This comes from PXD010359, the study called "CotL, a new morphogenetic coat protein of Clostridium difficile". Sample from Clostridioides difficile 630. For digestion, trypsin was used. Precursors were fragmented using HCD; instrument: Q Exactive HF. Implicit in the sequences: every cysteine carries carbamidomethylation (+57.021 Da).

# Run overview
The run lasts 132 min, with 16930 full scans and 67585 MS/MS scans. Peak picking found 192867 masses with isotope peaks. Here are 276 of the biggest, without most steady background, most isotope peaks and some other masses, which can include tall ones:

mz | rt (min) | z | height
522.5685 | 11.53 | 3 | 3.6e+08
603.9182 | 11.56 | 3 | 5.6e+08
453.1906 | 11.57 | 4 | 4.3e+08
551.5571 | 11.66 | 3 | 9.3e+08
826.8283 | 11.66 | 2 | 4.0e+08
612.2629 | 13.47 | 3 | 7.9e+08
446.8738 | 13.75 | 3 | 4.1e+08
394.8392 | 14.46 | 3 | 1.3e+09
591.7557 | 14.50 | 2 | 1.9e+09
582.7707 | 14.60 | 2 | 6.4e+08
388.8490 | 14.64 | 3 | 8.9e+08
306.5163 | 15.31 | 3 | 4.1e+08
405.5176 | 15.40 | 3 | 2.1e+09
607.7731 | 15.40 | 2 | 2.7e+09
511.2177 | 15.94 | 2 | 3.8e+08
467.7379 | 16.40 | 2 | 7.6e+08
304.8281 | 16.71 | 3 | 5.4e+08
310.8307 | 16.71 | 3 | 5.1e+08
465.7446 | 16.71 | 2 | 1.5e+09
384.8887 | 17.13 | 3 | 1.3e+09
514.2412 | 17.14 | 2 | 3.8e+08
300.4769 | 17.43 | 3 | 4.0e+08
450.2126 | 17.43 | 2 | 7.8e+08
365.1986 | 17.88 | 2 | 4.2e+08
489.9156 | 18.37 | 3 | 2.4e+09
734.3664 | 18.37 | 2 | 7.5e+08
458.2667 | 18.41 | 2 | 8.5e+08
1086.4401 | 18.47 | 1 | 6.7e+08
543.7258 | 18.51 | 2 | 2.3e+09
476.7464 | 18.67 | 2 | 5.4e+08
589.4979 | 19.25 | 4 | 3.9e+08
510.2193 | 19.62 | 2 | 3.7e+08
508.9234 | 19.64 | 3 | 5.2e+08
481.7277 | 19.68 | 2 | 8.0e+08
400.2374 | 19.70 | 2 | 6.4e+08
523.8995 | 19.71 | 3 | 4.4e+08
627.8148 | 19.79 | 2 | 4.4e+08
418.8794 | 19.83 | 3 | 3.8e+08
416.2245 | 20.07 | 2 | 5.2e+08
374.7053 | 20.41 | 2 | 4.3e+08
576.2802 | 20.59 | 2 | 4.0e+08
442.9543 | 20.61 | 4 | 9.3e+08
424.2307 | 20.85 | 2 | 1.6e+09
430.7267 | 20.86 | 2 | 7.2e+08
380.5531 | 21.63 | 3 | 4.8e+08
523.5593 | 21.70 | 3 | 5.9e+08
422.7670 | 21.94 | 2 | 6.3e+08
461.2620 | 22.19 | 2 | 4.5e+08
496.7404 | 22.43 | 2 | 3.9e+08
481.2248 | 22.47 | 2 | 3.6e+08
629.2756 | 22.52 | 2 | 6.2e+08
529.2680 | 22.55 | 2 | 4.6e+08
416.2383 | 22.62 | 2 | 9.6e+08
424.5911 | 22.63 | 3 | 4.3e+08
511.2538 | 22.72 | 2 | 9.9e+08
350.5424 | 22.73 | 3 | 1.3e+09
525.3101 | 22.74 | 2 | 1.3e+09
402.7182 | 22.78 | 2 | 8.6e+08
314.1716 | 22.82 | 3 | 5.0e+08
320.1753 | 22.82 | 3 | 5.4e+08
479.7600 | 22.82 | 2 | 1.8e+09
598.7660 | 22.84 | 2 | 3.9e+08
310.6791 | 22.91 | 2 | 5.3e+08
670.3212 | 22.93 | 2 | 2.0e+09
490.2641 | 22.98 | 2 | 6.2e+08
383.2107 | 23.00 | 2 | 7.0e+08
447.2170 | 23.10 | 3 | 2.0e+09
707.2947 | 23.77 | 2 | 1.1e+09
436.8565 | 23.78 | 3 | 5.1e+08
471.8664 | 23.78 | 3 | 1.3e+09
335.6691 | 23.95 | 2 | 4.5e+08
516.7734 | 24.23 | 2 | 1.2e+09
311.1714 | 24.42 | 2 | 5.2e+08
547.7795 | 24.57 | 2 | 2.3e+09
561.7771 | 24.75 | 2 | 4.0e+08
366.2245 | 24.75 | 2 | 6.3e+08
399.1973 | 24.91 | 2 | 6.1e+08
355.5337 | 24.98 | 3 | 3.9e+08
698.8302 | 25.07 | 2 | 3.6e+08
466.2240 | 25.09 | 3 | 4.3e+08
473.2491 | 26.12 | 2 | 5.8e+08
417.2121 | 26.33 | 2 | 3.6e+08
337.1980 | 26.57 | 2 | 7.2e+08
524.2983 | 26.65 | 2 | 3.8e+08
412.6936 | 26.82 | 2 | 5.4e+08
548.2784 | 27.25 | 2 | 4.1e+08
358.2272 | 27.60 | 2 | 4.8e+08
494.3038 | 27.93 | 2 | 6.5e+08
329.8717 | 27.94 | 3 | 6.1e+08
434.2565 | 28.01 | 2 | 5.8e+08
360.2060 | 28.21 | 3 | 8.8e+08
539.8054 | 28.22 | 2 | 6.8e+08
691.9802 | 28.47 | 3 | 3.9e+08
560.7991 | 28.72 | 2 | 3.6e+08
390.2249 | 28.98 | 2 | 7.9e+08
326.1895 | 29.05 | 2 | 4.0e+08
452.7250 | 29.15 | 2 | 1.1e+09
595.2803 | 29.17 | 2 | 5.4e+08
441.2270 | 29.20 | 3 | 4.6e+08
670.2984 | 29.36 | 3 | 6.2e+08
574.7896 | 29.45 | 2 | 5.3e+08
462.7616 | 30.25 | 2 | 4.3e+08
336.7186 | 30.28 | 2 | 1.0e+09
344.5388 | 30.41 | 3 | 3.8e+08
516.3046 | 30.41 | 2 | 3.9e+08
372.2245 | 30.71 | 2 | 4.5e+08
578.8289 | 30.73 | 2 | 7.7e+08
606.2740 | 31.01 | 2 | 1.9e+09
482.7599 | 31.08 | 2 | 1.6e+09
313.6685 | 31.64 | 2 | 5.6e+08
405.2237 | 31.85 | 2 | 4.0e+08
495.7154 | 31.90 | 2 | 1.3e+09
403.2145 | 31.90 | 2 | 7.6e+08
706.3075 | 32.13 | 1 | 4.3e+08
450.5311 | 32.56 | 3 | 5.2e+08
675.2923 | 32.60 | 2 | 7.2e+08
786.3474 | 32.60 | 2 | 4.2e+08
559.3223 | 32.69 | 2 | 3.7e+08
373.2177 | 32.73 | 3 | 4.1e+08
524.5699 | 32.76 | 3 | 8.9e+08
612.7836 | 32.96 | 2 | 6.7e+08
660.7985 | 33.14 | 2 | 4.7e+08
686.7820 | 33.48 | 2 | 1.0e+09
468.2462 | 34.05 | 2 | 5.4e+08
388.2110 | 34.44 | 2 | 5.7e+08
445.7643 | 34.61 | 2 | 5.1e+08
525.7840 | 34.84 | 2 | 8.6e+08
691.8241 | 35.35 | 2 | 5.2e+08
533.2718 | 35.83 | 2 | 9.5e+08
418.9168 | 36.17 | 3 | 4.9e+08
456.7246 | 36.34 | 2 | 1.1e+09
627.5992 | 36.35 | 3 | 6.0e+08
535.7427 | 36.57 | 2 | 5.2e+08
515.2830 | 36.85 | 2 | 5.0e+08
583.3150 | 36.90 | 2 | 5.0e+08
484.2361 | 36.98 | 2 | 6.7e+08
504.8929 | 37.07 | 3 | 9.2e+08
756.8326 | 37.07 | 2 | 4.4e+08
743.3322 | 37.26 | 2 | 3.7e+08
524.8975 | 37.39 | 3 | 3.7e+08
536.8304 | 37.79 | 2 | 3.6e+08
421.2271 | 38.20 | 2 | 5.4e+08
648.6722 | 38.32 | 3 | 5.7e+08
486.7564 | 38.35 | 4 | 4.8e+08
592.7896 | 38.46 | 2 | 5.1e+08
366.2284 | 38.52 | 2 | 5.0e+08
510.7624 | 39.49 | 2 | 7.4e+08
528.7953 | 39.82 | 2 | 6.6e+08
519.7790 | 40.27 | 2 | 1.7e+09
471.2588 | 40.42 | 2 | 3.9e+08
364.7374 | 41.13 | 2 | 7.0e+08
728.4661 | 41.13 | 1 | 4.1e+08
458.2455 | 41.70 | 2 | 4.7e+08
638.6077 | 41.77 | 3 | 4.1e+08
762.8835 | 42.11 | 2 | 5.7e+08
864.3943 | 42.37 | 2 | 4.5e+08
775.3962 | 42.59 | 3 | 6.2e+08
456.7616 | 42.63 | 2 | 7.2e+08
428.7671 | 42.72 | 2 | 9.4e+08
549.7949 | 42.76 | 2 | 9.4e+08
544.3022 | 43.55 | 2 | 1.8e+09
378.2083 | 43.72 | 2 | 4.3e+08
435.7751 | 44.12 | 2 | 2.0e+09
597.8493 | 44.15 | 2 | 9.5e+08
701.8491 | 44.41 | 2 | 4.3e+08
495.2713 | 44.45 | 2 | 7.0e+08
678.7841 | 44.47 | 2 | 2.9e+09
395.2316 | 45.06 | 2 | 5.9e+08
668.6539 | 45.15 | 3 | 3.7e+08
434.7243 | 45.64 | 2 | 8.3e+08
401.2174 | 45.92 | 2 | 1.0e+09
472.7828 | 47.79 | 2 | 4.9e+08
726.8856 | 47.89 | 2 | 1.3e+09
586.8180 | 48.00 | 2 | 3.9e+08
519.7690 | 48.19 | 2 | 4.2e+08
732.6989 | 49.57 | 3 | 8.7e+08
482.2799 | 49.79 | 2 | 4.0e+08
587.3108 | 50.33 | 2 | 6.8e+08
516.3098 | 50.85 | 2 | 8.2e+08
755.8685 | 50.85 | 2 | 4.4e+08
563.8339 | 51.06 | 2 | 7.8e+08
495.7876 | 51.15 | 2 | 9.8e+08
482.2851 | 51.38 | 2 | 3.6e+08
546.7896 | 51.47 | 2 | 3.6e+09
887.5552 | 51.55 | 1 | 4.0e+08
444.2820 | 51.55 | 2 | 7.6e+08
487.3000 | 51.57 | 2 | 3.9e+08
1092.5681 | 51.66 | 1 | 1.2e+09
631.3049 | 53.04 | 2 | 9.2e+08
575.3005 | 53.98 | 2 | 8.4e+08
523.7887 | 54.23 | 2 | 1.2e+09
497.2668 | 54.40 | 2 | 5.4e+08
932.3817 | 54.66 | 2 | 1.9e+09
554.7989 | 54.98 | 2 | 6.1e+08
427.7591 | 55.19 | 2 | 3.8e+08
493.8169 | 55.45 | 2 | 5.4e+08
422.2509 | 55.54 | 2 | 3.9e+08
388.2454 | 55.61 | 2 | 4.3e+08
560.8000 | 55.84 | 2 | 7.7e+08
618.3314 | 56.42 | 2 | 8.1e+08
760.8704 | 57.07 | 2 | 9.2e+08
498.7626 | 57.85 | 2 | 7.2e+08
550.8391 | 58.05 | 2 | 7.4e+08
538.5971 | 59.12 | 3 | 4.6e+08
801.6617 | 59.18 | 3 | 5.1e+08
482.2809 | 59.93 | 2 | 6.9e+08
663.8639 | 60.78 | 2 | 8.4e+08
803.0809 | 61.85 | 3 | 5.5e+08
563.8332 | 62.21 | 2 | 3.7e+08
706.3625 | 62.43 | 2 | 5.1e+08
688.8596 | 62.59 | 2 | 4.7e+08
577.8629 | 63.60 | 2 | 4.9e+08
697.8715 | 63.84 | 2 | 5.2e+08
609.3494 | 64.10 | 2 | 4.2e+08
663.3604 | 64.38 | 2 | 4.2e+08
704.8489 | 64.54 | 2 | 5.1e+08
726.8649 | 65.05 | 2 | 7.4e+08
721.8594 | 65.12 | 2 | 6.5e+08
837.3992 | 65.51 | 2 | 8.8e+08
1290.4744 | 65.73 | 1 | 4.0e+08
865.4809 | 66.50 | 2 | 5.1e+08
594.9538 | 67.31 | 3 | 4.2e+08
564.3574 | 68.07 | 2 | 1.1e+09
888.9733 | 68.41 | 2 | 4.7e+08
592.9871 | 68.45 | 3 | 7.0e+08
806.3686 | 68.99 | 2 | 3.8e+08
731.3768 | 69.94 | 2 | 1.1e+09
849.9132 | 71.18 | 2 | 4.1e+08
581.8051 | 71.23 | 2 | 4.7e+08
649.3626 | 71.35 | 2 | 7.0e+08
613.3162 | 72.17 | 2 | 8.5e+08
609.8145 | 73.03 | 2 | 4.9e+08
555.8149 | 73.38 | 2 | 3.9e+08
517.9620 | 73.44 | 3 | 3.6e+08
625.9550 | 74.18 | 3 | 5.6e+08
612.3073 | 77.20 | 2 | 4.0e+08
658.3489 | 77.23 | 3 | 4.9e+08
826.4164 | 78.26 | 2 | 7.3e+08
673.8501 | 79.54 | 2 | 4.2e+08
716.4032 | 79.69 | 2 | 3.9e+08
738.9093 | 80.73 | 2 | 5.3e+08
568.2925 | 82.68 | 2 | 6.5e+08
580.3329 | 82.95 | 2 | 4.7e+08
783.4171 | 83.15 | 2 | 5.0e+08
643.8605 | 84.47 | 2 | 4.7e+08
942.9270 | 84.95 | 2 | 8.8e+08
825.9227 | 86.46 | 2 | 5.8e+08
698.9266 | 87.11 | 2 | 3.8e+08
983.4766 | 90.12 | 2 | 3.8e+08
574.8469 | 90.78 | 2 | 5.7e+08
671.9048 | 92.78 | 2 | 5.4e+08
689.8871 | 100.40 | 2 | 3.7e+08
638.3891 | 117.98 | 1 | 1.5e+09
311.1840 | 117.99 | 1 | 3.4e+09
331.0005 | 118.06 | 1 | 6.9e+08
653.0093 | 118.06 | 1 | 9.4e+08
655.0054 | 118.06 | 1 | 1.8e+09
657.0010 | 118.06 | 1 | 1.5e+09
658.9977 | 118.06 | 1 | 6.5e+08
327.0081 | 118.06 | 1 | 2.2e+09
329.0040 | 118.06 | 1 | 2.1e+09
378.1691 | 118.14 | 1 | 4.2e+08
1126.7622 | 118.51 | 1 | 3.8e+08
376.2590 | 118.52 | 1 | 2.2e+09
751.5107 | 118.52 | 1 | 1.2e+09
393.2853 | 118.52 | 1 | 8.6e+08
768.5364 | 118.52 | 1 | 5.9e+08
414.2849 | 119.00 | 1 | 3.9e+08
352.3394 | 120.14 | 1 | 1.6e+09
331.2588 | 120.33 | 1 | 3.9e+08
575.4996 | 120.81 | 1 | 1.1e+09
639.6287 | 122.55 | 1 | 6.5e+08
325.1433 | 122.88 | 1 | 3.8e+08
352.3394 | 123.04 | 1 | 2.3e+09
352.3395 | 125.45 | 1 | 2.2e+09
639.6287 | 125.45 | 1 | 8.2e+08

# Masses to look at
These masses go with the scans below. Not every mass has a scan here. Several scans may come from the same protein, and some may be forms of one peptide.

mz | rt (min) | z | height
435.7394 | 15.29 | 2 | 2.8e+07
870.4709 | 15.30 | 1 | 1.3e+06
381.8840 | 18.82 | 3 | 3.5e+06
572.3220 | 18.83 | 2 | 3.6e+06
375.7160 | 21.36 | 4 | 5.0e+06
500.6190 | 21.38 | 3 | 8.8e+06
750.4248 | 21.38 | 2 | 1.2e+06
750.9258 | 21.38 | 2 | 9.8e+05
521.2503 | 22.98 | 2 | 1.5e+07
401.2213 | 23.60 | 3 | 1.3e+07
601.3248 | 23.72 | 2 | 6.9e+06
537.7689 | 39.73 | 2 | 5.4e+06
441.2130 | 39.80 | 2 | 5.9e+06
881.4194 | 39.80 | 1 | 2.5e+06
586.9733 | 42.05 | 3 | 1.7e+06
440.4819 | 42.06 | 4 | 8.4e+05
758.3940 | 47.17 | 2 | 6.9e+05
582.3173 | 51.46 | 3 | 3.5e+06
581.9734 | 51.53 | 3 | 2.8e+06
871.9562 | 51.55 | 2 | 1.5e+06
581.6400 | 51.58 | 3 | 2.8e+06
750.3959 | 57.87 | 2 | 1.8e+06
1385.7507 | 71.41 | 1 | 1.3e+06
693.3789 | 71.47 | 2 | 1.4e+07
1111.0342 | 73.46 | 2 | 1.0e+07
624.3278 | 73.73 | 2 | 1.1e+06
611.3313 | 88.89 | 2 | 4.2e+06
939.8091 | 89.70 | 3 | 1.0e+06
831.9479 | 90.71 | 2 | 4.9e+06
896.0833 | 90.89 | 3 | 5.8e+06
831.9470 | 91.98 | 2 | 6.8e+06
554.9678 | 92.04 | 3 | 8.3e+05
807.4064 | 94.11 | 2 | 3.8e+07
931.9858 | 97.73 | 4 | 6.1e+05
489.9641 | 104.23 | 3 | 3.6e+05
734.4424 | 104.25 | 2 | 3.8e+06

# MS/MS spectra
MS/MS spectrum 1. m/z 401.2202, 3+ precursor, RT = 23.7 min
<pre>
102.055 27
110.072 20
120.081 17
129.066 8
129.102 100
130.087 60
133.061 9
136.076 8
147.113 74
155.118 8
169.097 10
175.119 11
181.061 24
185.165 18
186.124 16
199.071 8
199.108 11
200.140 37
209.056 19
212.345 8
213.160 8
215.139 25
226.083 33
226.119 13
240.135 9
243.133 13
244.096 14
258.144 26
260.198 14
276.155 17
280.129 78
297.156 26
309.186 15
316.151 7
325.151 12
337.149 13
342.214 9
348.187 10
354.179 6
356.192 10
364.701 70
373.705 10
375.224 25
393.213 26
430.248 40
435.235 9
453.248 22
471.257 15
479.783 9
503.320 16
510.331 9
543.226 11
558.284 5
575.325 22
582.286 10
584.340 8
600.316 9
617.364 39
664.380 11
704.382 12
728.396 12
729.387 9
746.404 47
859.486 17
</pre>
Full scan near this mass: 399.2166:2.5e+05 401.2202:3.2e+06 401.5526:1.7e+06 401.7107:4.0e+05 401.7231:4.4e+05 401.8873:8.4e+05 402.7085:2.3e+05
What each peak is: a1 = 102.06; y1-H2O = 129.10; y1-NH3 = 130.09; y1 = 147.11; int. VL-CO = 185.17; int. VL = 213.16; int. LE-CO = 215.14; b2-H2O = 226.08; int. LE = 243.13; b2 = 244.10; y2-H2O = 258.14; y2 = 276.16; y5^2 = 309.19; b3-H2O = 325.15; int. NKV = 342.21; y6-H2O^2 = 364.70; y6^2 = 373.71; y3 = 375.22; y7^2 = 430.25; int. ENKV = 471.26; y8^2 = 479.78; y4 = 503.32; y5 = 617.36; y6-H2O = 728.40; y6-NH3 = 729.39; y6 = 746.40; y7 = 859.49
Putative IDs:
* ENVLENKVEK | 99%

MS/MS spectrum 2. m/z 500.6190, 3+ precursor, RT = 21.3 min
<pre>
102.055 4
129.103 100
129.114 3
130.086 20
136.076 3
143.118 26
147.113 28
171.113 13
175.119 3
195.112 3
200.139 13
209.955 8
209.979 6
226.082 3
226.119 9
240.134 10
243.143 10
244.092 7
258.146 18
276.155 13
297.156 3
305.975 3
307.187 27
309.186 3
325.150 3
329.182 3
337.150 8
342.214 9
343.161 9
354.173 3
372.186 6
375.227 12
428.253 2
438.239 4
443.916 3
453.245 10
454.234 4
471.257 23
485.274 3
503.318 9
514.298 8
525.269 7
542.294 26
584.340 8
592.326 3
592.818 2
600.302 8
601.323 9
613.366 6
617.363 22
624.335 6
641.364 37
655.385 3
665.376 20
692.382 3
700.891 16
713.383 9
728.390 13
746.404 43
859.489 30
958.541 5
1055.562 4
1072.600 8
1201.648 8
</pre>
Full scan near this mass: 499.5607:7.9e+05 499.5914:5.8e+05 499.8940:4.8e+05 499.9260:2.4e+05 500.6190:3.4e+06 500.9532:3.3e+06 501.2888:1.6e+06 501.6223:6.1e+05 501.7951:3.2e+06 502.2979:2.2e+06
Compared with scan 1, this peptide measures about 298.20 Da heavier. The peaks in common include scan 1's y1, y2, y3, y4, y5, y5^2, y6 and y7. Shifted by that mass: scan 1's b2 to 542.29 (b5 here).
What each peak is: Imm-E = 102.06; y1-H2O = 129.10; y1-NH3 = 130.09; a2 = 143.12; y1 = 147.11; b2 = 171.11; int. AK = 200.14; int. EN-H2O = 226.08; int. NK = 243.14; int. EN = 244.09; y2-H2O = 258.15; y2 = 276.16; y5^2 = 309.19; int. ENV-H2O = 325.15; int. AKE = 329.18; int. NKV = 342.21; int. ENV = 343.16; int. KEN = 372.19; y3 = 375.23; b4 = 428.25; y11^3 = 443.92; int. KENV = 471.26; int. LENK = 485.27; y4 = 503.32; a5 = 514.30; b5-NH3 = 525.27; b5 = 542.29; y10-H2O^2 = 592.33; y10-NH3^2 = 592.82; y10^2 = 601.32; a6 = 613.37; y5 = 617.36; b6-NH3 = 624.34; b6 = 641.36; y11^2 = 665.38; y12-NH3^2 = 692.38; y12^2 = 700.89; y6-H2O = 728.39; y6 = 746.40; y7 = 859.49; y9-NH3 = 1055.56; y9 = 1072.60; y10 = 1201.65
Putative IDs:
* VAKENVLENKVEK | 99%

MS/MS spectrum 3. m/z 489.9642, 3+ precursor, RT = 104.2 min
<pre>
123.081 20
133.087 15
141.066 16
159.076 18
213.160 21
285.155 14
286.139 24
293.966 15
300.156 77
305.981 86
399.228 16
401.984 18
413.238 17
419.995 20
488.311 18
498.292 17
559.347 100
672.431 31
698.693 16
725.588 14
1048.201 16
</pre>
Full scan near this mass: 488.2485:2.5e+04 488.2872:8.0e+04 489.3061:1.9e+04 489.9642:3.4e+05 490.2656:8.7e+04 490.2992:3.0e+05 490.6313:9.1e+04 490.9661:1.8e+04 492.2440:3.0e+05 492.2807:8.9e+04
What each peak is: a2 = 159.08; int. VAN = 285.16; b3 = 286.14; int. IAD = 300.16; b4 = 399.23; int. IIAD = 413.24; y4 = 488.31; b5 = 498.29; y5 = 559.35; y6 = 672.43
Putative IDs:
* ADVIVANIIADIIK | 90%

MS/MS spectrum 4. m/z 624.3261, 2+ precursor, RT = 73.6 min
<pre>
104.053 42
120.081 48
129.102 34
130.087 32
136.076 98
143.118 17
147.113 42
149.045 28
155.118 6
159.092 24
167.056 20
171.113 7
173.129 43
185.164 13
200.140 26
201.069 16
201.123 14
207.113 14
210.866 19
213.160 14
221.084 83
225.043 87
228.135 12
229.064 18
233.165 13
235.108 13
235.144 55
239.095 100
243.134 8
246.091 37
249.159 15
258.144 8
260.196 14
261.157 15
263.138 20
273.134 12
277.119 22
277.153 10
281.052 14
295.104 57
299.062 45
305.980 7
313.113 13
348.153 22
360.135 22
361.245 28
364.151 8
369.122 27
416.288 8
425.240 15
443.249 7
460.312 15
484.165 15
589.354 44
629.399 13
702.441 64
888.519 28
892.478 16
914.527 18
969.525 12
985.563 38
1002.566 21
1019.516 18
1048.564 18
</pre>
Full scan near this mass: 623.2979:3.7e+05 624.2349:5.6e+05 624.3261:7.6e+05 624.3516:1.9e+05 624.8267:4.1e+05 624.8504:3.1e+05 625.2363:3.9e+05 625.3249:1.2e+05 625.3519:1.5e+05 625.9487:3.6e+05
What each peak is: Imm-M = 104.05; y1-H2O = 129.10; y1-NH3 = 130.09; y1 = 147.11; Imm-W = 159.09; b2-NH3 = 229.06; b2 = 246.09; y2 = 260.20; b3 = 360.14; y3 = 361.25; int. IEVT = 443.25; y4 = 460.31; y5 = 589.35; y6 = 702.44; y7 = 888.52; y8 = 1002.57
Putative IDs:
* MNNWIEVTIK | 99%
Another precursor seems to contribute: VYAGDIAAAVGLK, 2+, precursor 624.35. Ions: b2 = 263.14; y4 = 416.29; y7 = 629.40; y10 = 914.53; y11 = 985.56

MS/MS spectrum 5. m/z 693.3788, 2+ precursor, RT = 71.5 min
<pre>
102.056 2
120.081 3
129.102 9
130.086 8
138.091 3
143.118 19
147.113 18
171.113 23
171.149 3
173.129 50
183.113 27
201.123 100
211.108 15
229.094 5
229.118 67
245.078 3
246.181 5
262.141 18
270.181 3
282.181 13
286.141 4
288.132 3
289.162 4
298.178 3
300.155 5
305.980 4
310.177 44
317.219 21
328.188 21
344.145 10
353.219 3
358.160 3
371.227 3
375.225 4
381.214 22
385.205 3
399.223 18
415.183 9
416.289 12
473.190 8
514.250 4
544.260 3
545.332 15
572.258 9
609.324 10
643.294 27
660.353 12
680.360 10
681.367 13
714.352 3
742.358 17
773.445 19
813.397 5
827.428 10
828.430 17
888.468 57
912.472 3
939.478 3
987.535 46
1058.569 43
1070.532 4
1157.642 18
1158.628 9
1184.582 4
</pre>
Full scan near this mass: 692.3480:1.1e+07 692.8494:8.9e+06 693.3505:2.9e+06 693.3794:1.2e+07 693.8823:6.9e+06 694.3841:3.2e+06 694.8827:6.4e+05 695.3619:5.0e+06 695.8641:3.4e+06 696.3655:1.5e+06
What each peak is: a1 = 102.06; y1-H2O = 129.10; y1-NH3 = 130.09; int. VA-CO = 143.12; y1 = 147.11; int. VA = 171.11; a2 = 201.12; b2-H2O = 211.11; b2 = 229.12; int. DE = 245.08; y2 = 246.18; int. VVA = 270.18; int. AVD = 286.14; int. EVA = 300.16; b3-H2O = 310.18; y3 = 317.22; b3 = 328.19; int. DLD = 344.15; int. LDE = 358.16; a4 = 371.23; b4-H2O = 381.21; int. VAVD = 385.21; b4 = 399.22; int. DEVA = 415.18; y4 = 416.29; int. DLDE = 473.19; y5 = 545.33; y6 = 660.35; y7 = 773.45; y8 = 888.47; y9 = 987.54; y10 = 1058.57; y11 = 1157.64
Putative IDs:
* EVVAVDLDEVAVK | 99%
Another precursor seems to contribute: SLNNQFASFIDK, 2+, precursor 692.34. Ions: y2 = 262.14; y3 = 375.23; y5 = 609.32; y6 = 680.36; y7 = 827.43

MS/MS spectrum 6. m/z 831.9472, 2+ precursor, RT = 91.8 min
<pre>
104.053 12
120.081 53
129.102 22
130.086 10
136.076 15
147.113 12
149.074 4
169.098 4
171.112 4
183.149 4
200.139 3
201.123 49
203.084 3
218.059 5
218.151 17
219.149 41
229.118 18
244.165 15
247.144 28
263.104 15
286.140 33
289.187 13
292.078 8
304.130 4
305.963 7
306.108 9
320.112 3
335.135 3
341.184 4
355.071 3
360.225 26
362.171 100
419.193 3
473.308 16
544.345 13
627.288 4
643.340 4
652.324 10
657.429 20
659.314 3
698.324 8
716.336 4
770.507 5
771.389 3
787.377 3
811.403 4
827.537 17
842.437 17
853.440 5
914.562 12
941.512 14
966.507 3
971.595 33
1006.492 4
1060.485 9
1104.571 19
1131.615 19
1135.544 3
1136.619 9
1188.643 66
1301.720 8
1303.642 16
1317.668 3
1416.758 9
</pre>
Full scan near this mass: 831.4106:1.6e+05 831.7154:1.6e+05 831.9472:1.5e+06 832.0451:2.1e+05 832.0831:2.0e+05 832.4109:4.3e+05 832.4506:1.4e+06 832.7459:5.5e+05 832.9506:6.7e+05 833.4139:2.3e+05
What each peak is: Imm-F = 120.08; y1-H2O = 129.10; y1-NH3 = 130.09; y1 = 147.11; int. IG = 171.11; y2-H2O = 200.14; y2-NH3 = 201.12; int. GC = 218.06; y2 = 218.15; a2 = 219.15; int. DI = 229.12; b2 = 247.14; int. FD = 263.10; int. DIG = 286.14; y3 = 289.19; y4 = 360.23; b3 = 362.17; y5 = 473.31; y6 = 544.35; y7 = 657.43; y8 = 770.51; y9 = 827.54; y10 = 914.56; y11 = 971.60; y12 = 1131.62; y13 = 1188.64; y14 = 1301.72; y15 = 1416.76
Putative IDs:
* VFDIGCGSGILAIAAAK | 99%

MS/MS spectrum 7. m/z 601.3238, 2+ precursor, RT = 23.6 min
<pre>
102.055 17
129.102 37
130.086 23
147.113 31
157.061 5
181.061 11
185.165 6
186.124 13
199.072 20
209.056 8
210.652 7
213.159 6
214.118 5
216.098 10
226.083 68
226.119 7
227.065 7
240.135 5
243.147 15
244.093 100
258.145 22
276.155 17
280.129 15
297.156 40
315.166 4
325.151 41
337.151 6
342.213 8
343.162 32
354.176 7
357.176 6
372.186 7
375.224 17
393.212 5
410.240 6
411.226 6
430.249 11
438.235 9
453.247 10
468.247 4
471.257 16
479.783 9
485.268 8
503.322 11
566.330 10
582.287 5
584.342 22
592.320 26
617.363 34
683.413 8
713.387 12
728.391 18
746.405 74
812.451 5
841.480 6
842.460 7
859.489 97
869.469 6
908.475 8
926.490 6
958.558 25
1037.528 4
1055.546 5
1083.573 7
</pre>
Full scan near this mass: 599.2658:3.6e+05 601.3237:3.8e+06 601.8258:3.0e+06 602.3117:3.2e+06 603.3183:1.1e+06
Same neutral mass as scan 1, at another charge and at about the same time. The peaks in common include scan 1's y2, y3, y4, y5, y6, y7, y7^2 and y8^2.
What each peak is: a1 = 102.06; y1-H2O = 129.10; y1-NH3 = 130.09; y1 = 147.11; int. VL-CO = 185.17; int. NV-CO = 186.12; int. VL = 213.16; int. NV = 214.12; a2 = 216.10; b2-H2O = 226.08; b2-NH3 = 227.07; int. NK = 243.15; b2 = 244.09; y2-H2O = 258.15; y2 = 276.16; a3 = 315.17; b3-H2O = 325.15; int. NKV = 342.21; b3 = 343.16; int. ENK-H2O = 354.18; int. LEN = 357.18; int. ENK = 372.19; y3 = 375.22; y7^2 = 430.25; b4-H2O = 438.24; int. ENKV = 471.26; y8^2 = 479.78; y4 = 503.32; parent-H2O^2 = 592.32; y5 = 617.36; y6-H2O = 728.39; y6 = 746.41; y7-H2O = 841.48; y7-NH3 = 842.46; y7 = 859.49; b8 = 926.49; y8 = 958.56; b9-H2O = 1037.53; b9 = 1055.55
Putative IDs:
* ENVLENKVEK | 99%

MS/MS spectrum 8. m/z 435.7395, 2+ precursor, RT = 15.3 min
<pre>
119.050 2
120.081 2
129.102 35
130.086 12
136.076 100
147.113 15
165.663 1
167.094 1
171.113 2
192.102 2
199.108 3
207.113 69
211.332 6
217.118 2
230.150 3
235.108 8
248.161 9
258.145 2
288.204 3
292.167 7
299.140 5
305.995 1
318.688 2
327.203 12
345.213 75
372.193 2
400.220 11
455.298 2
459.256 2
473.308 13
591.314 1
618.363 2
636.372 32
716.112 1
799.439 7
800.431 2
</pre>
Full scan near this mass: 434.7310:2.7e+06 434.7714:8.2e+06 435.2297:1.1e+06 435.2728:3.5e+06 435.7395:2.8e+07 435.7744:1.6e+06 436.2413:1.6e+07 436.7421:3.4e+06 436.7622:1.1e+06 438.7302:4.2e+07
What each peak is: y1-H2O = 129.10; y1-NH3 = 130.09; Imm-Y = 136.08; y1 = 147.11; int. PT-CO = 171.11; int. PT = 199.11; a2 = 207.11; y2-H2O = 230.15; b2 = 235.11; y2 = 248.16; int. YK = 292.17; y5^2 = 318.69; y3-H2O = 327.20; y3 = 345.21; y6^2 = 400.22; y4-H2O = 455.30; y4 = 473.31; y5-H2O = 618.36; y5 = 636.37; y6 = 799.44
Putative IDs:
* AYYKPTK | 99%

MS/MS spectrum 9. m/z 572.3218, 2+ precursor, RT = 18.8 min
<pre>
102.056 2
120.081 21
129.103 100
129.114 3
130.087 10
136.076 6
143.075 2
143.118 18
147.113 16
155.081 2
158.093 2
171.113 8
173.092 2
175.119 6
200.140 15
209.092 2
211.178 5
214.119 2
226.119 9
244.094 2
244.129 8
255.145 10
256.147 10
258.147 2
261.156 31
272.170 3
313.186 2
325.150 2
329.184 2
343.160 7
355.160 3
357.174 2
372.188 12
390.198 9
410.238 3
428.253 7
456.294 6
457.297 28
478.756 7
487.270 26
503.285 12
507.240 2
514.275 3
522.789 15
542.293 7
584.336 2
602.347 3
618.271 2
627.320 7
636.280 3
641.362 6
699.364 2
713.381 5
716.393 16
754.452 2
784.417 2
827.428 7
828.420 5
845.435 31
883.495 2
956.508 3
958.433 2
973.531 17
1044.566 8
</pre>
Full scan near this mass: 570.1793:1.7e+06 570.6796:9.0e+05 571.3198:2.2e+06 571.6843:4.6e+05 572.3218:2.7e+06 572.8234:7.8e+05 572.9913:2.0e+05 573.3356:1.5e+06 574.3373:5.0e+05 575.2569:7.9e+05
Relative to scan 2, this peptide measures about 356.21 Da lighter. Recurring here: scan 2's b2, b4, b5, b6 and y1. Shifted by that mass: that scan's y5 to 261.16 (y2 here), y6 to 390.20 (y3 here), y7 to 503.29 (y4 here), y9 to 716.39 (y6 here), y10 to 845.44 (y7 here).
What each peak is: Imm-E = 102.06; y1-H2O = 129.10; y1-NH3 = 130.09; a2 = 143.12; y1 = 147.11; b2 = 171.11; int. AK = 200.14; int. NV = 214.12; int. EN = 244.09; y2-NH3 = 244.13; int. KE = 258.15; y2 = 261.16; int. ENV-H2O = 325.15; int. AKE = 329.18; int. ENV = 343.16; int. LEN = 357.17; y3-H2O = 372.19; y3 = 390.20; b4-H2O = 410.24; b4 = 428.25; y8-NH3^2 = 478.76; y8^2 = 487.27; y4 = 503.29; y9-NH3^2 = 514.28; y9^2 = 522.79; b5 = 542.29; y5-H2O = 584.34; y5 = 602.35; b6 = 641.36; y6-NH3 = 699.36; y6 = 716.39; b7 = 754.45; y7-H2O = 827.43; y7-NH3 = 828.42; y7 = 845.44; b8 = 883.50; y8-NH3 = 956.51; y8 = 973.53; y9 = 1044.57
Putative IDs:
* VAKENVLENK | 99%

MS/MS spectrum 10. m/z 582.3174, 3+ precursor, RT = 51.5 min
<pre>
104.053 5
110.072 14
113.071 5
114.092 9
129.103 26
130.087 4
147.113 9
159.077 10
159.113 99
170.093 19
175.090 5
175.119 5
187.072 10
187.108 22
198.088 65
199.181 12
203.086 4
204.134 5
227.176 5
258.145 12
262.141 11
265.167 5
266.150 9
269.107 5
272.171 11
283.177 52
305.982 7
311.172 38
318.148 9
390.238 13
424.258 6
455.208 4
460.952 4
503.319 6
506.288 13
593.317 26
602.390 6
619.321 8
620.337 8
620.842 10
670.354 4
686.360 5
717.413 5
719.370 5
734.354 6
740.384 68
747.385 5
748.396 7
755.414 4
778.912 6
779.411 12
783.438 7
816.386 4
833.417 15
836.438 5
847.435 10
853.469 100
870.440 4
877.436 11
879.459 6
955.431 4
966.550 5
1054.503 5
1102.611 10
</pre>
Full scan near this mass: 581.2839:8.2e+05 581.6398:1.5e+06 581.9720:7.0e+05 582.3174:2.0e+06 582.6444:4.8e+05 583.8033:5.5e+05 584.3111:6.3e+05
What each peak is: Imm-M = 104.05; Imm-H = 110.07; y1-H2O = 129.10; y1-NH3 = 130.09; y1 = 147.11; a2 = 159.11; b2 = 187.11; y2 = 262.14; int. SVM = 318.15; y3 = 390.24; int. SVMH = 455.21; y4 = 503.32; y5 = 602.39; y11^2 = 620.34; y11^2 isotope = 620.84; y6 = 717.41; y14^2 = 778.91; y14^2 isotope = 779.41; y10 = 1102.61
Putative IDs:
* SVSVMHGNLTDVIKDK with an M+2 precursor | 90%

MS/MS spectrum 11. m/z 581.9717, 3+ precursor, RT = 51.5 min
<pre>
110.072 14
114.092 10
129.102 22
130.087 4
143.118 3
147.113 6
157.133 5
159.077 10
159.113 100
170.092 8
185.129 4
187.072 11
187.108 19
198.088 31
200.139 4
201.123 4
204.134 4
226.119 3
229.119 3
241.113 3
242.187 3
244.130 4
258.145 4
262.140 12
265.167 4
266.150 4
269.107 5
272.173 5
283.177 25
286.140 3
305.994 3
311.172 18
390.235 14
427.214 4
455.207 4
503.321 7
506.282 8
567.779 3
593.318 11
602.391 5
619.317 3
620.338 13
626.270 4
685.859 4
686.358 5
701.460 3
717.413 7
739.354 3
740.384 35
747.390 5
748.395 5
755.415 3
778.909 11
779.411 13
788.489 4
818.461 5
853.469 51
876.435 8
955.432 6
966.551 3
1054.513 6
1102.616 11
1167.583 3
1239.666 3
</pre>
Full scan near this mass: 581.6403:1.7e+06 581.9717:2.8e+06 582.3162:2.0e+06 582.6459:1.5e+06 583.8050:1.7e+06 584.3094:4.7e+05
What each peak is: Imm-H = 110.07; y1-H2O = 129.10; y1-NH3 = 130.09; y1 = 147.11; a2 = 159.11; b2 = 187.11; y2-H2O = 244.13; y2 = 262.14; y3 = 390.24; int. SVMH = 455.21; y4 = 503.32; y5 = 602.39; y11^2 = 620.34; y12^2 = 685.86; y12^2 isotope = 686.36; y6 = 717.41; y14^2 = 778.91; y14^2 isotope = 779.41; y7 = 818.46; y10 = 1102.62; y11 = 1239.67
Putative IDs:
* SVSVMHGNLTDVIKDK with an M+1 precursor | 90%

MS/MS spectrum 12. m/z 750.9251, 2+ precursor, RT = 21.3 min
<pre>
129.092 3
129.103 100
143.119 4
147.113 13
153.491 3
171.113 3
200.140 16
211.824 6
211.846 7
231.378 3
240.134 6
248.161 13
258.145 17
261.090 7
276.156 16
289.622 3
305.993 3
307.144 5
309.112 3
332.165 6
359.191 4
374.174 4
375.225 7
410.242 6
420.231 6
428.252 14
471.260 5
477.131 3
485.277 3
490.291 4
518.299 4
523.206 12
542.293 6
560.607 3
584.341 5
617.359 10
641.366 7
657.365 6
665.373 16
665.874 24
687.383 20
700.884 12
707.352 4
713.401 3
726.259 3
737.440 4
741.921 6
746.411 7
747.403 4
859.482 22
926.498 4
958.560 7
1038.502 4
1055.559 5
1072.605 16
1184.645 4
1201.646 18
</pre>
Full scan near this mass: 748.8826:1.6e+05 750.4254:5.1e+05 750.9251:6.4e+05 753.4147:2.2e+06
What each peak is: y1-H2O = 129.10; a2 = 143.12; y1 = 147.11; b2 = 171.11; int. AK = 200.14; y2-H2O = 258.15; y2 = 276.16; y3 = 375.23; b4-H2O = 410.24; b4 = 428.25; int. KENV = 471.26; int. LENK = 485.28; b5 = 542.29; y5 = 617.36; b6 = 641.37; y11^2 = 665.37; y11^2 isotope = 665.87; parent-NH3^2 = 741.92; y6 = 746.41; y7 = 859.48; y8 = 958.56; y9 = 1072.61; y10 = 1201.65
Putative IDs:
* VAKENVLENKVEK with an M+1 precursor | 99%

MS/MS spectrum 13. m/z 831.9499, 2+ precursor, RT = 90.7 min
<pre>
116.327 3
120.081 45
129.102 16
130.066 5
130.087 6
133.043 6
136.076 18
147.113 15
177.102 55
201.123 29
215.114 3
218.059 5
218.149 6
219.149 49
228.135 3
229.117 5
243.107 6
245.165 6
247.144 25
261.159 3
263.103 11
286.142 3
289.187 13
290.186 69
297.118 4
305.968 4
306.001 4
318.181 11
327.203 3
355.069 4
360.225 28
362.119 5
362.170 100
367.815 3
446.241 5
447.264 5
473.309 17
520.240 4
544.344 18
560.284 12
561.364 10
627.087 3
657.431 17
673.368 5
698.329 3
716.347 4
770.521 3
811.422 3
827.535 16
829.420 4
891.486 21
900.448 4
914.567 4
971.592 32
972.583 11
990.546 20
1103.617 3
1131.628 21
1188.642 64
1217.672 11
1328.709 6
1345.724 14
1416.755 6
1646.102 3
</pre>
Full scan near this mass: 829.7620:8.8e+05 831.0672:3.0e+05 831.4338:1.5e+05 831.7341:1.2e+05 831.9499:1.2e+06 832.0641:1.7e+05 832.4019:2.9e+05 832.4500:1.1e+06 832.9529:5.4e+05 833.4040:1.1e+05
The same precursor as scan 6. Recurring here: scan 6's y7, y8, y9, y10, y11, y12, y13 and y15.
What each peak is: Imm-F = 120.08; y1-H2O = 129.10; y1-NH3 = 130.09; Imm-C(cam) = 133.04; y1 = 147.11; y2-NH3 = 201.12; int. GC = 218.06; y2 = 218.15; a2 = 219.15; int. DI = 229.12; b2 = 247.14; int. FD = 263.10; int. DIG = 286.14; y3 = 289.19; int. AIAA = 327.20; y4 = 360.23; b3 = 362.17; y5 = 473.31; y6 = 544.34; y7 = 657.43; y8 = 770.52; y9 = 827.54; y10 = 914.57; y11 = 971.59; y12 = 1131.63; y13 = 1188.64; y15 = 1416.76
Putative IDs:
* VFDIGCGSGILAIAAAK | 99%

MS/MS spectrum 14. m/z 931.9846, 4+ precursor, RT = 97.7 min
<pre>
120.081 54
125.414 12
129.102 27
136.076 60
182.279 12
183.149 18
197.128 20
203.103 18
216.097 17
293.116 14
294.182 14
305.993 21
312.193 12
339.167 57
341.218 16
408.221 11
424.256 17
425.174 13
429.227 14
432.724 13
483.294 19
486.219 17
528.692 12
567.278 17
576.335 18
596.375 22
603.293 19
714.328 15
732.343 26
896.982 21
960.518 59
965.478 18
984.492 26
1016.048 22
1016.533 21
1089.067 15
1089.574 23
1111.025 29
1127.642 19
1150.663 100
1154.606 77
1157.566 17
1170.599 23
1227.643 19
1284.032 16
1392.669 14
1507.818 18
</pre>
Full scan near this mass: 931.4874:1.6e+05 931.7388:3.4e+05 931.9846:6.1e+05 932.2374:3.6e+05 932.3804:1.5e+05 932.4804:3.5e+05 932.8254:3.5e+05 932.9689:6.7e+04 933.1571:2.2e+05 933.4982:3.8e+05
What each peak is: Imm-F = 120.08; y1-H2O = 129.10; Imm-Y = 136.08; b2 = 203.10; int. TN = 216.10; int. PIT-H2O = 294.18; int. PIT = 312.19; int. NIL = 341.22; b5-H2O = 486.22; b7-H2O = 714.33; b7 = 732.34; y18^2 = 960.52; y20^2 = 1089.07; y20^2 isotope = 1089.57; y9 = 1150.66; b11 = 1157.57; y21^2 = 1170.60; y12 = 1507.82
Putative IDs:
* TTTEAVEPITNILYEQGAGGAVIEDPKDFLFQKK with an M+2 precursor | 85%
* other | 15%

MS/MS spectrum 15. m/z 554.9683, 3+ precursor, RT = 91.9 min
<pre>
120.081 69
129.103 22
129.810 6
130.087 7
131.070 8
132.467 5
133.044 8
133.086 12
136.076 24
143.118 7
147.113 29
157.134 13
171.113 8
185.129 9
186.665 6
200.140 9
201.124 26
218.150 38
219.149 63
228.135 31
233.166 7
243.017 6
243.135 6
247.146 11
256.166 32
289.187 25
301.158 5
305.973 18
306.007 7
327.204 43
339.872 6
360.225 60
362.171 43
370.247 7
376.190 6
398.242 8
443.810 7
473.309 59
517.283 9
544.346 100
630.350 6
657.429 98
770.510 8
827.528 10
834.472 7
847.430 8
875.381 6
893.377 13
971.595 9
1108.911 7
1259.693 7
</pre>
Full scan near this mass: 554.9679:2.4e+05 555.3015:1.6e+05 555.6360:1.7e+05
The same neutral mass as scan 13, at another charge. The peaks in common include scan 13's y3, y4, y5, y6, y7, y8, y9 and y11.
What each peak is: Imm-F = 120.08; y1-H2O = 129.10; y1-NH3 = 130.09; Imm-C(cam) = 133.04; int. IG-CO = 143.12; y1 = 147.11; int. LA-CO = 157.13; int. IG = 171.11; int. LA = 185.13; y2-H2O = 200.14; y2-NH3 = 201.12; y2 = 218.15; a2 = 219.15; b2 = 247.15; int. AIA = 256.17; y3 = 289.19; int. AIAA = 327.20; y4 = 360.23; b3 = 362.17; y5 = 473.31; y6 = 544.35; y7 = 657.43; y8 = 770.51; y9 = 827.53; b9-H2O = 875.38; b9 = 893.38; y11 = 971.60
Putative IDs:
* VFDIGCGSGILAIAAAK | 99%

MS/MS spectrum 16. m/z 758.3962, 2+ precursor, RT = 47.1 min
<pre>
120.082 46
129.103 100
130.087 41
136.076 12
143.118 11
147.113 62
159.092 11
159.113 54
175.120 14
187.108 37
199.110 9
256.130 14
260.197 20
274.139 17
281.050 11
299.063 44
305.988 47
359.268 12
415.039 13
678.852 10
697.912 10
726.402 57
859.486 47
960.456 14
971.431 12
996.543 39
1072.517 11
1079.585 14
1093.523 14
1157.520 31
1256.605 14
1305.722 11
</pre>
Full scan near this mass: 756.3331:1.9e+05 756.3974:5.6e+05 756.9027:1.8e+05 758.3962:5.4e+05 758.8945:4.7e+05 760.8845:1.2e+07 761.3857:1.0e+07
What each peak is: y1-H2O = 129.10; y1-NH3 = 130.09; y1 = 147.11; a2 = 159.11; b2 = 187.11; b3-H2O = 256.13; y2 = 260.20; b3 = 274.14; y3 = 359.27; y8 = 859.49; y9 = 996.54; y10-CH4SO = 1079.59; b11-CH4SO = 1093.52; b11 = 1157.52; b12 = 1256.61
Putative IDs:
* SVSVM(+15.99)HGNLTDVIK | 99%

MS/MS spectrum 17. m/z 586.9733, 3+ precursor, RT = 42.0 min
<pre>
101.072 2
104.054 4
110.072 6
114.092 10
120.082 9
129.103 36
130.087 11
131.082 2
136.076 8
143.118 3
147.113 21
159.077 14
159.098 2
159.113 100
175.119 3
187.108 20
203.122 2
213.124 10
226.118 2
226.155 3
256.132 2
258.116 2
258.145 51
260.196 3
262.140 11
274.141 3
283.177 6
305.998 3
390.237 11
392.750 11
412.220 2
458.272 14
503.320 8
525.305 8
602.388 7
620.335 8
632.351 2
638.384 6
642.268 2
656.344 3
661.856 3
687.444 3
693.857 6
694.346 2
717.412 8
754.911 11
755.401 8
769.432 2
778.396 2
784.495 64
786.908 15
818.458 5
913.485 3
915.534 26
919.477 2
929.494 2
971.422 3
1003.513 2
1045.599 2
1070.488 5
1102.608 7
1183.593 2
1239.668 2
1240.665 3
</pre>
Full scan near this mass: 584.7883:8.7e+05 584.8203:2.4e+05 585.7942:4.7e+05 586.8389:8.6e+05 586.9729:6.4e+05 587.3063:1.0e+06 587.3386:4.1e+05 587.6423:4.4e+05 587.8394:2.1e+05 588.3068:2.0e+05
Compared with scan 16, this peptide measures about 243.12 Da heavier. Shared peaks include scan 16's b2, b3 and y1. Shifted by that mass: that scan's y2 to 503.32 (y4 here), y3 to 602.39 (y5 here), y8 to 1102.61 (y10 here), y9 to 1239.67 (y11 here).
What each peak is: Imm-M = 104.05; Imm-H = 110.07; y1-H2O = 129.10; y1-NH3 = 130.09; y1 = 147.11; a2 = 159.11; b2 = 187.11; b3-H2O = 256.13; y2 = 262.14; b3 = 274.14; y3 = 390.24; y4 = 503.32; y5 = 602.39; y11^2 = 620.34; y12-CH4SO^2 = 661.86; y12^2 = 693.86; y6 = 717.41; y14-CH4SO^2 = 754.91; y14-NH3^2 = 778.40; y14^2 = 786.91; y7 = 818.46; y9 = 1045.60; y10 = 1102.61; y11 = 1239.67; y11 isotope = 1240.67
Putative IDs:
* SVSVM(+15.99)HGNLTDVIKDK | 99%

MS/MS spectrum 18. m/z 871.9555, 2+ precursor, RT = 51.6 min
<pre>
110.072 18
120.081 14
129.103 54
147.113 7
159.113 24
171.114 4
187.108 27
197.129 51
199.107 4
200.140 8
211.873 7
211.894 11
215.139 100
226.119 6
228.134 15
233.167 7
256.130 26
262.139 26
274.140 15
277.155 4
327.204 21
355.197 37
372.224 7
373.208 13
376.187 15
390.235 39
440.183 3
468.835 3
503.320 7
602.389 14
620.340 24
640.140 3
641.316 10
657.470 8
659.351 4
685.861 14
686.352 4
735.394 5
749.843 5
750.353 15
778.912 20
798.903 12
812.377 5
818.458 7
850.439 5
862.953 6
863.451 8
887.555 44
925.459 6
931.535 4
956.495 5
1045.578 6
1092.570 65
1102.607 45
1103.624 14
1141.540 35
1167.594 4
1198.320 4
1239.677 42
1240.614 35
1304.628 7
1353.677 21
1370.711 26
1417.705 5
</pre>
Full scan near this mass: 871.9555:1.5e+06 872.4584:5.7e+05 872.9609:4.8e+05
Relative to scan 17, the neutral mass is about 16.00 Da lighter. The peaks in common include scan 17's y3, y4, y5, y7, y9, y10, y11 and y11^2. Shifted by that mass, divided by the ion's charge: that scan's y12^2 to 685.86, y14^2 to 778.91.
What each peak is: Imm-H = 110.07; y1-H2O = 129.10; y1 = 147.11; a2 = 159.11; b2 = 187.11; int. LT-H2O = 197.13; int. NL-CO = 200.14; int. LT = 215.14; int. NL = 228.13; b3-H2O = 256.13; y2 = 262.14; b3 = 274.14; b4-H2O = 355.20; y3-H2O = 372.22; b4 = 373.21; y3 = 390.24; y4 = 503.32; y5 = 602.39; y11^2 = 620.34; b6 = 641.32; y12^2 = 685.86; y13^2 = 735.39; y14^2 = 778.91; b15^2 = 798.90; b8 = 812.38; y7 = 818.46; parent-H2O^2 = 862.95; parent-NH3^2 = 863.45; b9 = 925.46; y8 = 931.54; y9 = 1045.58; y10 = 1102.61; b11 = 1141.54; y11 = 1239.68; b12 = 1240.61; b13 = 1353.68; y12 = 1370.71
Putative IDs:
* SVSVMHGNLTDVIKDK | 99%

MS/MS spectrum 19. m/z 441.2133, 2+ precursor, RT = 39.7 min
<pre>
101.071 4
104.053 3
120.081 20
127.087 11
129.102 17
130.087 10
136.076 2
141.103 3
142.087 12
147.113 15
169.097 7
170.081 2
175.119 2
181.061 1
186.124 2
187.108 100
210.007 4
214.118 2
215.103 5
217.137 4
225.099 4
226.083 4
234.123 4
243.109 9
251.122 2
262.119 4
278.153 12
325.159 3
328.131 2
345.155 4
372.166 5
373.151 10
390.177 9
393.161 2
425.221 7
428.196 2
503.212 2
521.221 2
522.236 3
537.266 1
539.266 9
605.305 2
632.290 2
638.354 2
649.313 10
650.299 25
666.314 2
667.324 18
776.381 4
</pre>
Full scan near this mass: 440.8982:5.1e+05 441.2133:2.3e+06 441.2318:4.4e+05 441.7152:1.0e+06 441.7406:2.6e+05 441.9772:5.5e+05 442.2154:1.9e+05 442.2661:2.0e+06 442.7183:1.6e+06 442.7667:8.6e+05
What each peak is: Imm-Q = 101.07; Imm-M = 104.05; Imm-F = 120.08; y1-H2O = 129.10; y1-NH3 = 130.09; y1 = 147.11; a2 = 187.11; b2 = 215.10; int. NF-CO = 234.12; int. QN = 243.11; int. NF = 262.12; y2 = 278.15; int. QNF = 390.18; int. NFM = 393.16; y3 = 425.22; int. QNFM = 521.22; y4-NH3 = 522.24; y4 = 539.27; y5-NH3 = 650.30; y5 = 667.32
Putative IDs:
* DVQNFMK | 99%

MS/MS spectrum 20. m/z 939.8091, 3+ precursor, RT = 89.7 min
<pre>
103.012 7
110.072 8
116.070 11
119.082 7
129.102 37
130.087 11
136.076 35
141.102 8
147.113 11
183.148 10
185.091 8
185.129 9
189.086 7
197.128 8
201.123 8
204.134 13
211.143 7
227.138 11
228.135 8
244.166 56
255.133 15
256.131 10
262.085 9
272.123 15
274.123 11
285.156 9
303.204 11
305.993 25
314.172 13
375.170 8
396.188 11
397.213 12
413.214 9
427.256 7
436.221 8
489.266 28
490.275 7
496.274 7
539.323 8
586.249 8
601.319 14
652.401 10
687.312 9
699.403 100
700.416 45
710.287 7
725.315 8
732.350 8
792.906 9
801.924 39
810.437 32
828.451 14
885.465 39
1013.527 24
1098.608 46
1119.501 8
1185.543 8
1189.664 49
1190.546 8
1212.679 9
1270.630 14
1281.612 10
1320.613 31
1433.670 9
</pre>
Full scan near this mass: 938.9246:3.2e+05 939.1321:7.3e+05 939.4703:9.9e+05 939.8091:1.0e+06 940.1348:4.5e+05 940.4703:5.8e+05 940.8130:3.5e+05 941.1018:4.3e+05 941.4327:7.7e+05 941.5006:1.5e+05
What each peak is: y1-H2O = 129.10; y1-NH3 = 130.09; Imm-Y = 136.08; y1 = 147.11; b2-H2O = 185.09; y2-NH3 = 227.14; int. GAV = 228.14; y2 = 244.17; int. GGAV = 285.16; y5 = 601.32; int. PITNIL = 652.40; b7 = 732.35; y8-H2O = 810.44; y8 = 828.45; y9 = 885.47; y11 = 1013.53; b12 = 1270.63; y14 = 1433.67
Putative IDs:
* TTTEAVEPITNILYEQGAGGAVIEDPK with an M+1 precursor | 65%
* TTTEAVEPITN(+0.98)ILYEQGAGGAVIEDPK | 25%
A deamidated peptide is hard to tell from a heavier isotope of the unmodified one.

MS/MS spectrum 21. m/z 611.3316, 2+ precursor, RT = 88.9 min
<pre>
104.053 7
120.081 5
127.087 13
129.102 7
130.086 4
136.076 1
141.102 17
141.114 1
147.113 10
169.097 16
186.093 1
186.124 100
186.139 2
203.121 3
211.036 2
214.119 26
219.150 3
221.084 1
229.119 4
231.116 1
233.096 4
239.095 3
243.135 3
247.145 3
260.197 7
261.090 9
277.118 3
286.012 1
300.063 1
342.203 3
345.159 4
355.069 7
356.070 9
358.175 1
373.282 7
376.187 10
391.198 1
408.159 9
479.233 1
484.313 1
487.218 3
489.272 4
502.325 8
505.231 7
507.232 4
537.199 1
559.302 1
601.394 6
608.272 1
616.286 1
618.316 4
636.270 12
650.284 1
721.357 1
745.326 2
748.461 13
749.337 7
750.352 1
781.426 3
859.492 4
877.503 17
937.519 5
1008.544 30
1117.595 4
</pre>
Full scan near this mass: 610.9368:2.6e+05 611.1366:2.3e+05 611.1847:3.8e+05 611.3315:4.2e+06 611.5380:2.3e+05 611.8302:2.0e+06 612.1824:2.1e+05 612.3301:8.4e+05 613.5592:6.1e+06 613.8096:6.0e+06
What each peak is: Imm-M = 104.05; Imm-F = 120.08; y1-H2O = 129.10; y1-NH3 = 130.09; y1 = 147.11; a2 = 186.12; int. VM-CO = 203.12; b2 = 214.12; int. FV-CO = 219.15; int. VE = 229.12; int. VM = 231.12; int. ME-CO = 233.10; int. EI = 243.14; int. FV = 247.15; y2 = 260.20; int. ME = 261.09; int. EF = 277.12; int. VEI = 342.20; b3 = 345.16; int. EFV-H2O = 358.18; y3 = 373.28; int. EFV = 376.19; int. MEF = 408.16; y4-H2O = 484.31; int. FVEI = 489.27; y4 = 502.33; int. EFVE = 505.23; int. VMEF = 507.23; y5 = 601.39; y6 = 748.46; y7-H2O = 859.49; y7 = 877.50; y8 = 1008.54
Putative IDs:
* NVMEFVEIIK | 99%

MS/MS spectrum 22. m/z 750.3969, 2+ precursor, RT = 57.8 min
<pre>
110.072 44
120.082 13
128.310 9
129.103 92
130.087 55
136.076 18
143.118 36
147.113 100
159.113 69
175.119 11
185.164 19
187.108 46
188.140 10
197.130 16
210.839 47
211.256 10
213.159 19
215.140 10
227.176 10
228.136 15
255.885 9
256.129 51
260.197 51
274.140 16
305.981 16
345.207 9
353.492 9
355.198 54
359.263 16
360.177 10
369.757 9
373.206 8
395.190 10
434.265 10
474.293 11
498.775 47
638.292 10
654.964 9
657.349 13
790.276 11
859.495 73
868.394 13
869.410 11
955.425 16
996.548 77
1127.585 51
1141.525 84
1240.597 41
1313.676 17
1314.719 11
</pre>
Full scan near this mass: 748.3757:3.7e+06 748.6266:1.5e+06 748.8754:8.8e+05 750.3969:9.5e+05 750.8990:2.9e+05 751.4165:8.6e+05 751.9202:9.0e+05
Relative to scan 16, the neutral mass is about 16.00 Da lighter. Recurring here: that scan's b2, b3, y1, y2, y3, y8 and y9. Moved by the same mass: scan 16's b11 to 1141.53, b12 to 1240.60.
What each peak is: Imm-H = 110.07; y1-H2O = 129.10; y1-NH3 = 130.09; y1 = 147.11; a2 = 159.11; int. VI-CO = 185.16; b2 = 187.11; int. LT-H2O = 197.13; int. VI = 213.16; int. LT = 215.14; int. NL = 228.14; b3-H2O = 256.13; y2 = 260.20; b3 = 274.14; b4-H2O = 355.20; y3 = 359.26; b4 = 373.21; y4 = 474.29; y9^2 = 498.78; y12^2 = 657.35; y8 = 859.50; y9 = 996.55; y10 = 1127.59; b11 = 1141.53; b12 = 1240.60; y12 = 1313.68
Putative IDs:
* SVSVMHGNLTDVIK | 99%

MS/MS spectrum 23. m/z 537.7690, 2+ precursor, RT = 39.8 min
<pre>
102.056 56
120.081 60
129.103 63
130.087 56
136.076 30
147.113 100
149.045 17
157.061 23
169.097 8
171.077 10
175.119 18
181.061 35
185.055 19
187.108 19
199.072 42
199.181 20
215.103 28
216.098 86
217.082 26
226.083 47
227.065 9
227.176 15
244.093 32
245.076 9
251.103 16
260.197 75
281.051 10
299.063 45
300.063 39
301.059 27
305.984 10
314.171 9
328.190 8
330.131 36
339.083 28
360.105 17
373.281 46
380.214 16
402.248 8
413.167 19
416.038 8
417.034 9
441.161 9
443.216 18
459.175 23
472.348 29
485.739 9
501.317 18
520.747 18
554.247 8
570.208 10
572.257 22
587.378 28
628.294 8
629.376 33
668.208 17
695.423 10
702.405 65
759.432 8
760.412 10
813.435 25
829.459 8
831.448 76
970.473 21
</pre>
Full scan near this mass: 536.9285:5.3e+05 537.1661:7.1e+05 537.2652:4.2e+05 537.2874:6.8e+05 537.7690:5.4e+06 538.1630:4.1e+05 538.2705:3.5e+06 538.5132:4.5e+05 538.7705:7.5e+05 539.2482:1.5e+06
What each peak is: Imm-E = 102.06; y1-H2O = 129.10; y1-NH3 = 130.09; y1 = 147.11; a2 = 216.10; b2-H2O = 226.08; b2-NH3 = 227.07; b2 = 244.09; y2 = 260.20; int. DVL = 328.19; int. DDV = 330.13; int. EDD = 360.11; y3 = 373.28; int. DDVL = 443.22; int. EDDV = 459.18; y4 = 472.35; y5 = 587.38; y6 = 702.41; y7-H2O = 813.44; y7 = 831.45
Putative IDs:
* NEEDDVLIK | 99%

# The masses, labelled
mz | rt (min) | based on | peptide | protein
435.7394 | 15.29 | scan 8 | AYYKPTK | prmA
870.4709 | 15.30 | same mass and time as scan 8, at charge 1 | AYYKPTK | prmA
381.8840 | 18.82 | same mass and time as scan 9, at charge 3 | VAKENVLENK | prmA
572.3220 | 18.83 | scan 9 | VAKENVLENK | prmA
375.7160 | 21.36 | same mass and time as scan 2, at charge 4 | VAKENVLENKVEK | prmA
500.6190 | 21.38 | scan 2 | VAKENVLENKVEK | prmA
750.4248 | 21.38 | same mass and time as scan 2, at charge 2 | VAKENVLENKVEK | prmA
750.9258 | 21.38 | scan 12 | VAKENVLENKVEK with an M+1 precursor | prmA
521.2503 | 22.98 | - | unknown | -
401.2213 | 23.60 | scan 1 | ENVLENKVEK | prmA
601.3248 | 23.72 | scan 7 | ENVLENKVEK | prmA
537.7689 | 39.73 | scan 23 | NEEDDVLIK | prmA
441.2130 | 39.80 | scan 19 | DVQNFMK | prmA
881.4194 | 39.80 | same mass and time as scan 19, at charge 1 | DVQNFMK | prmA
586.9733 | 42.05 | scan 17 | SVSVM(+15.99)HGNLTDVIKDK | prmA
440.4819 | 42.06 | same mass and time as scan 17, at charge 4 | SVSVM(+15.99)HGNLTDVIKDK | prmA
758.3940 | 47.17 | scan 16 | SVSVM(+15.99)HGNLTDVIK | prmA
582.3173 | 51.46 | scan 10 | SVSVMHGNLTDVIKDK with an M+2 precursor | prmA
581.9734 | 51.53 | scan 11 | SVSVMHGNLTDVIKDK with an M+1 precursor | prmA
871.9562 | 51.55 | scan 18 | SVSVMHGNLTDVIKDK | prmA
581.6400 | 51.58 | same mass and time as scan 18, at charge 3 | SVSVMHGNLTDVIKDK | prmA
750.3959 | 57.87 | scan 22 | SVSVMHGNLTDVIK | prmA
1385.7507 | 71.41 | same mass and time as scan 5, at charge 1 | EVVAVDLDEVAVK | prmA
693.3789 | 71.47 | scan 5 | EVVAVDLDEVAVK | prmA
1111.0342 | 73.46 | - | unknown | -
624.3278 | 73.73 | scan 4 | MNNWIEVTIK | prmA
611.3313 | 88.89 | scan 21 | NVMEFVEIIK | prmA
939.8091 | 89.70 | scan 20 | TTTEAVEPITNILYEQGAGGAVIEDPK with an M+1 precursor (uncertain) | prmA
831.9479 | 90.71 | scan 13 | VFDIGCGSGILAIAAAK | prmA
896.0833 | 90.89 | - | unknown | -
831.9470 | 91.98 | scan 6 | VFDIGCGSGILAIAAAK | prmA
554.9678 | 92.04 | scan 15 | VFDIGCGSGILAIAAAK | prmA
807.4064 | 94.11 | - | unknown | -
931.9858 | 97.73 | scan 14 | TTTEAVEPITNILYEQGAGGAVIEDPKDFLFQKK with an M+2 precursor | prmA
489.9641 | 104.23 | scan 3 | ADVIVANIIADIIK | prmA
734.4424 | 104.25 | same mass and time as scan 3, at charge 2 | ADVIVANIIADIIK | prmA

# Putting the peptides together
- Scans 1, 2, 3, 4, 5, 6, 7, 8, 9, 10, 11, 12, 13, 14, 15, 16, 17, 18, 19, 20, 21, 22 and 23: 15 peptides of Ribosomal protein L11 methyltransferase (prmA, Q182D8). These scans cover residues 1-44, 60-68, 76-85, 119-125, 181-197, 202-257 and 262-268 of its 315 residues.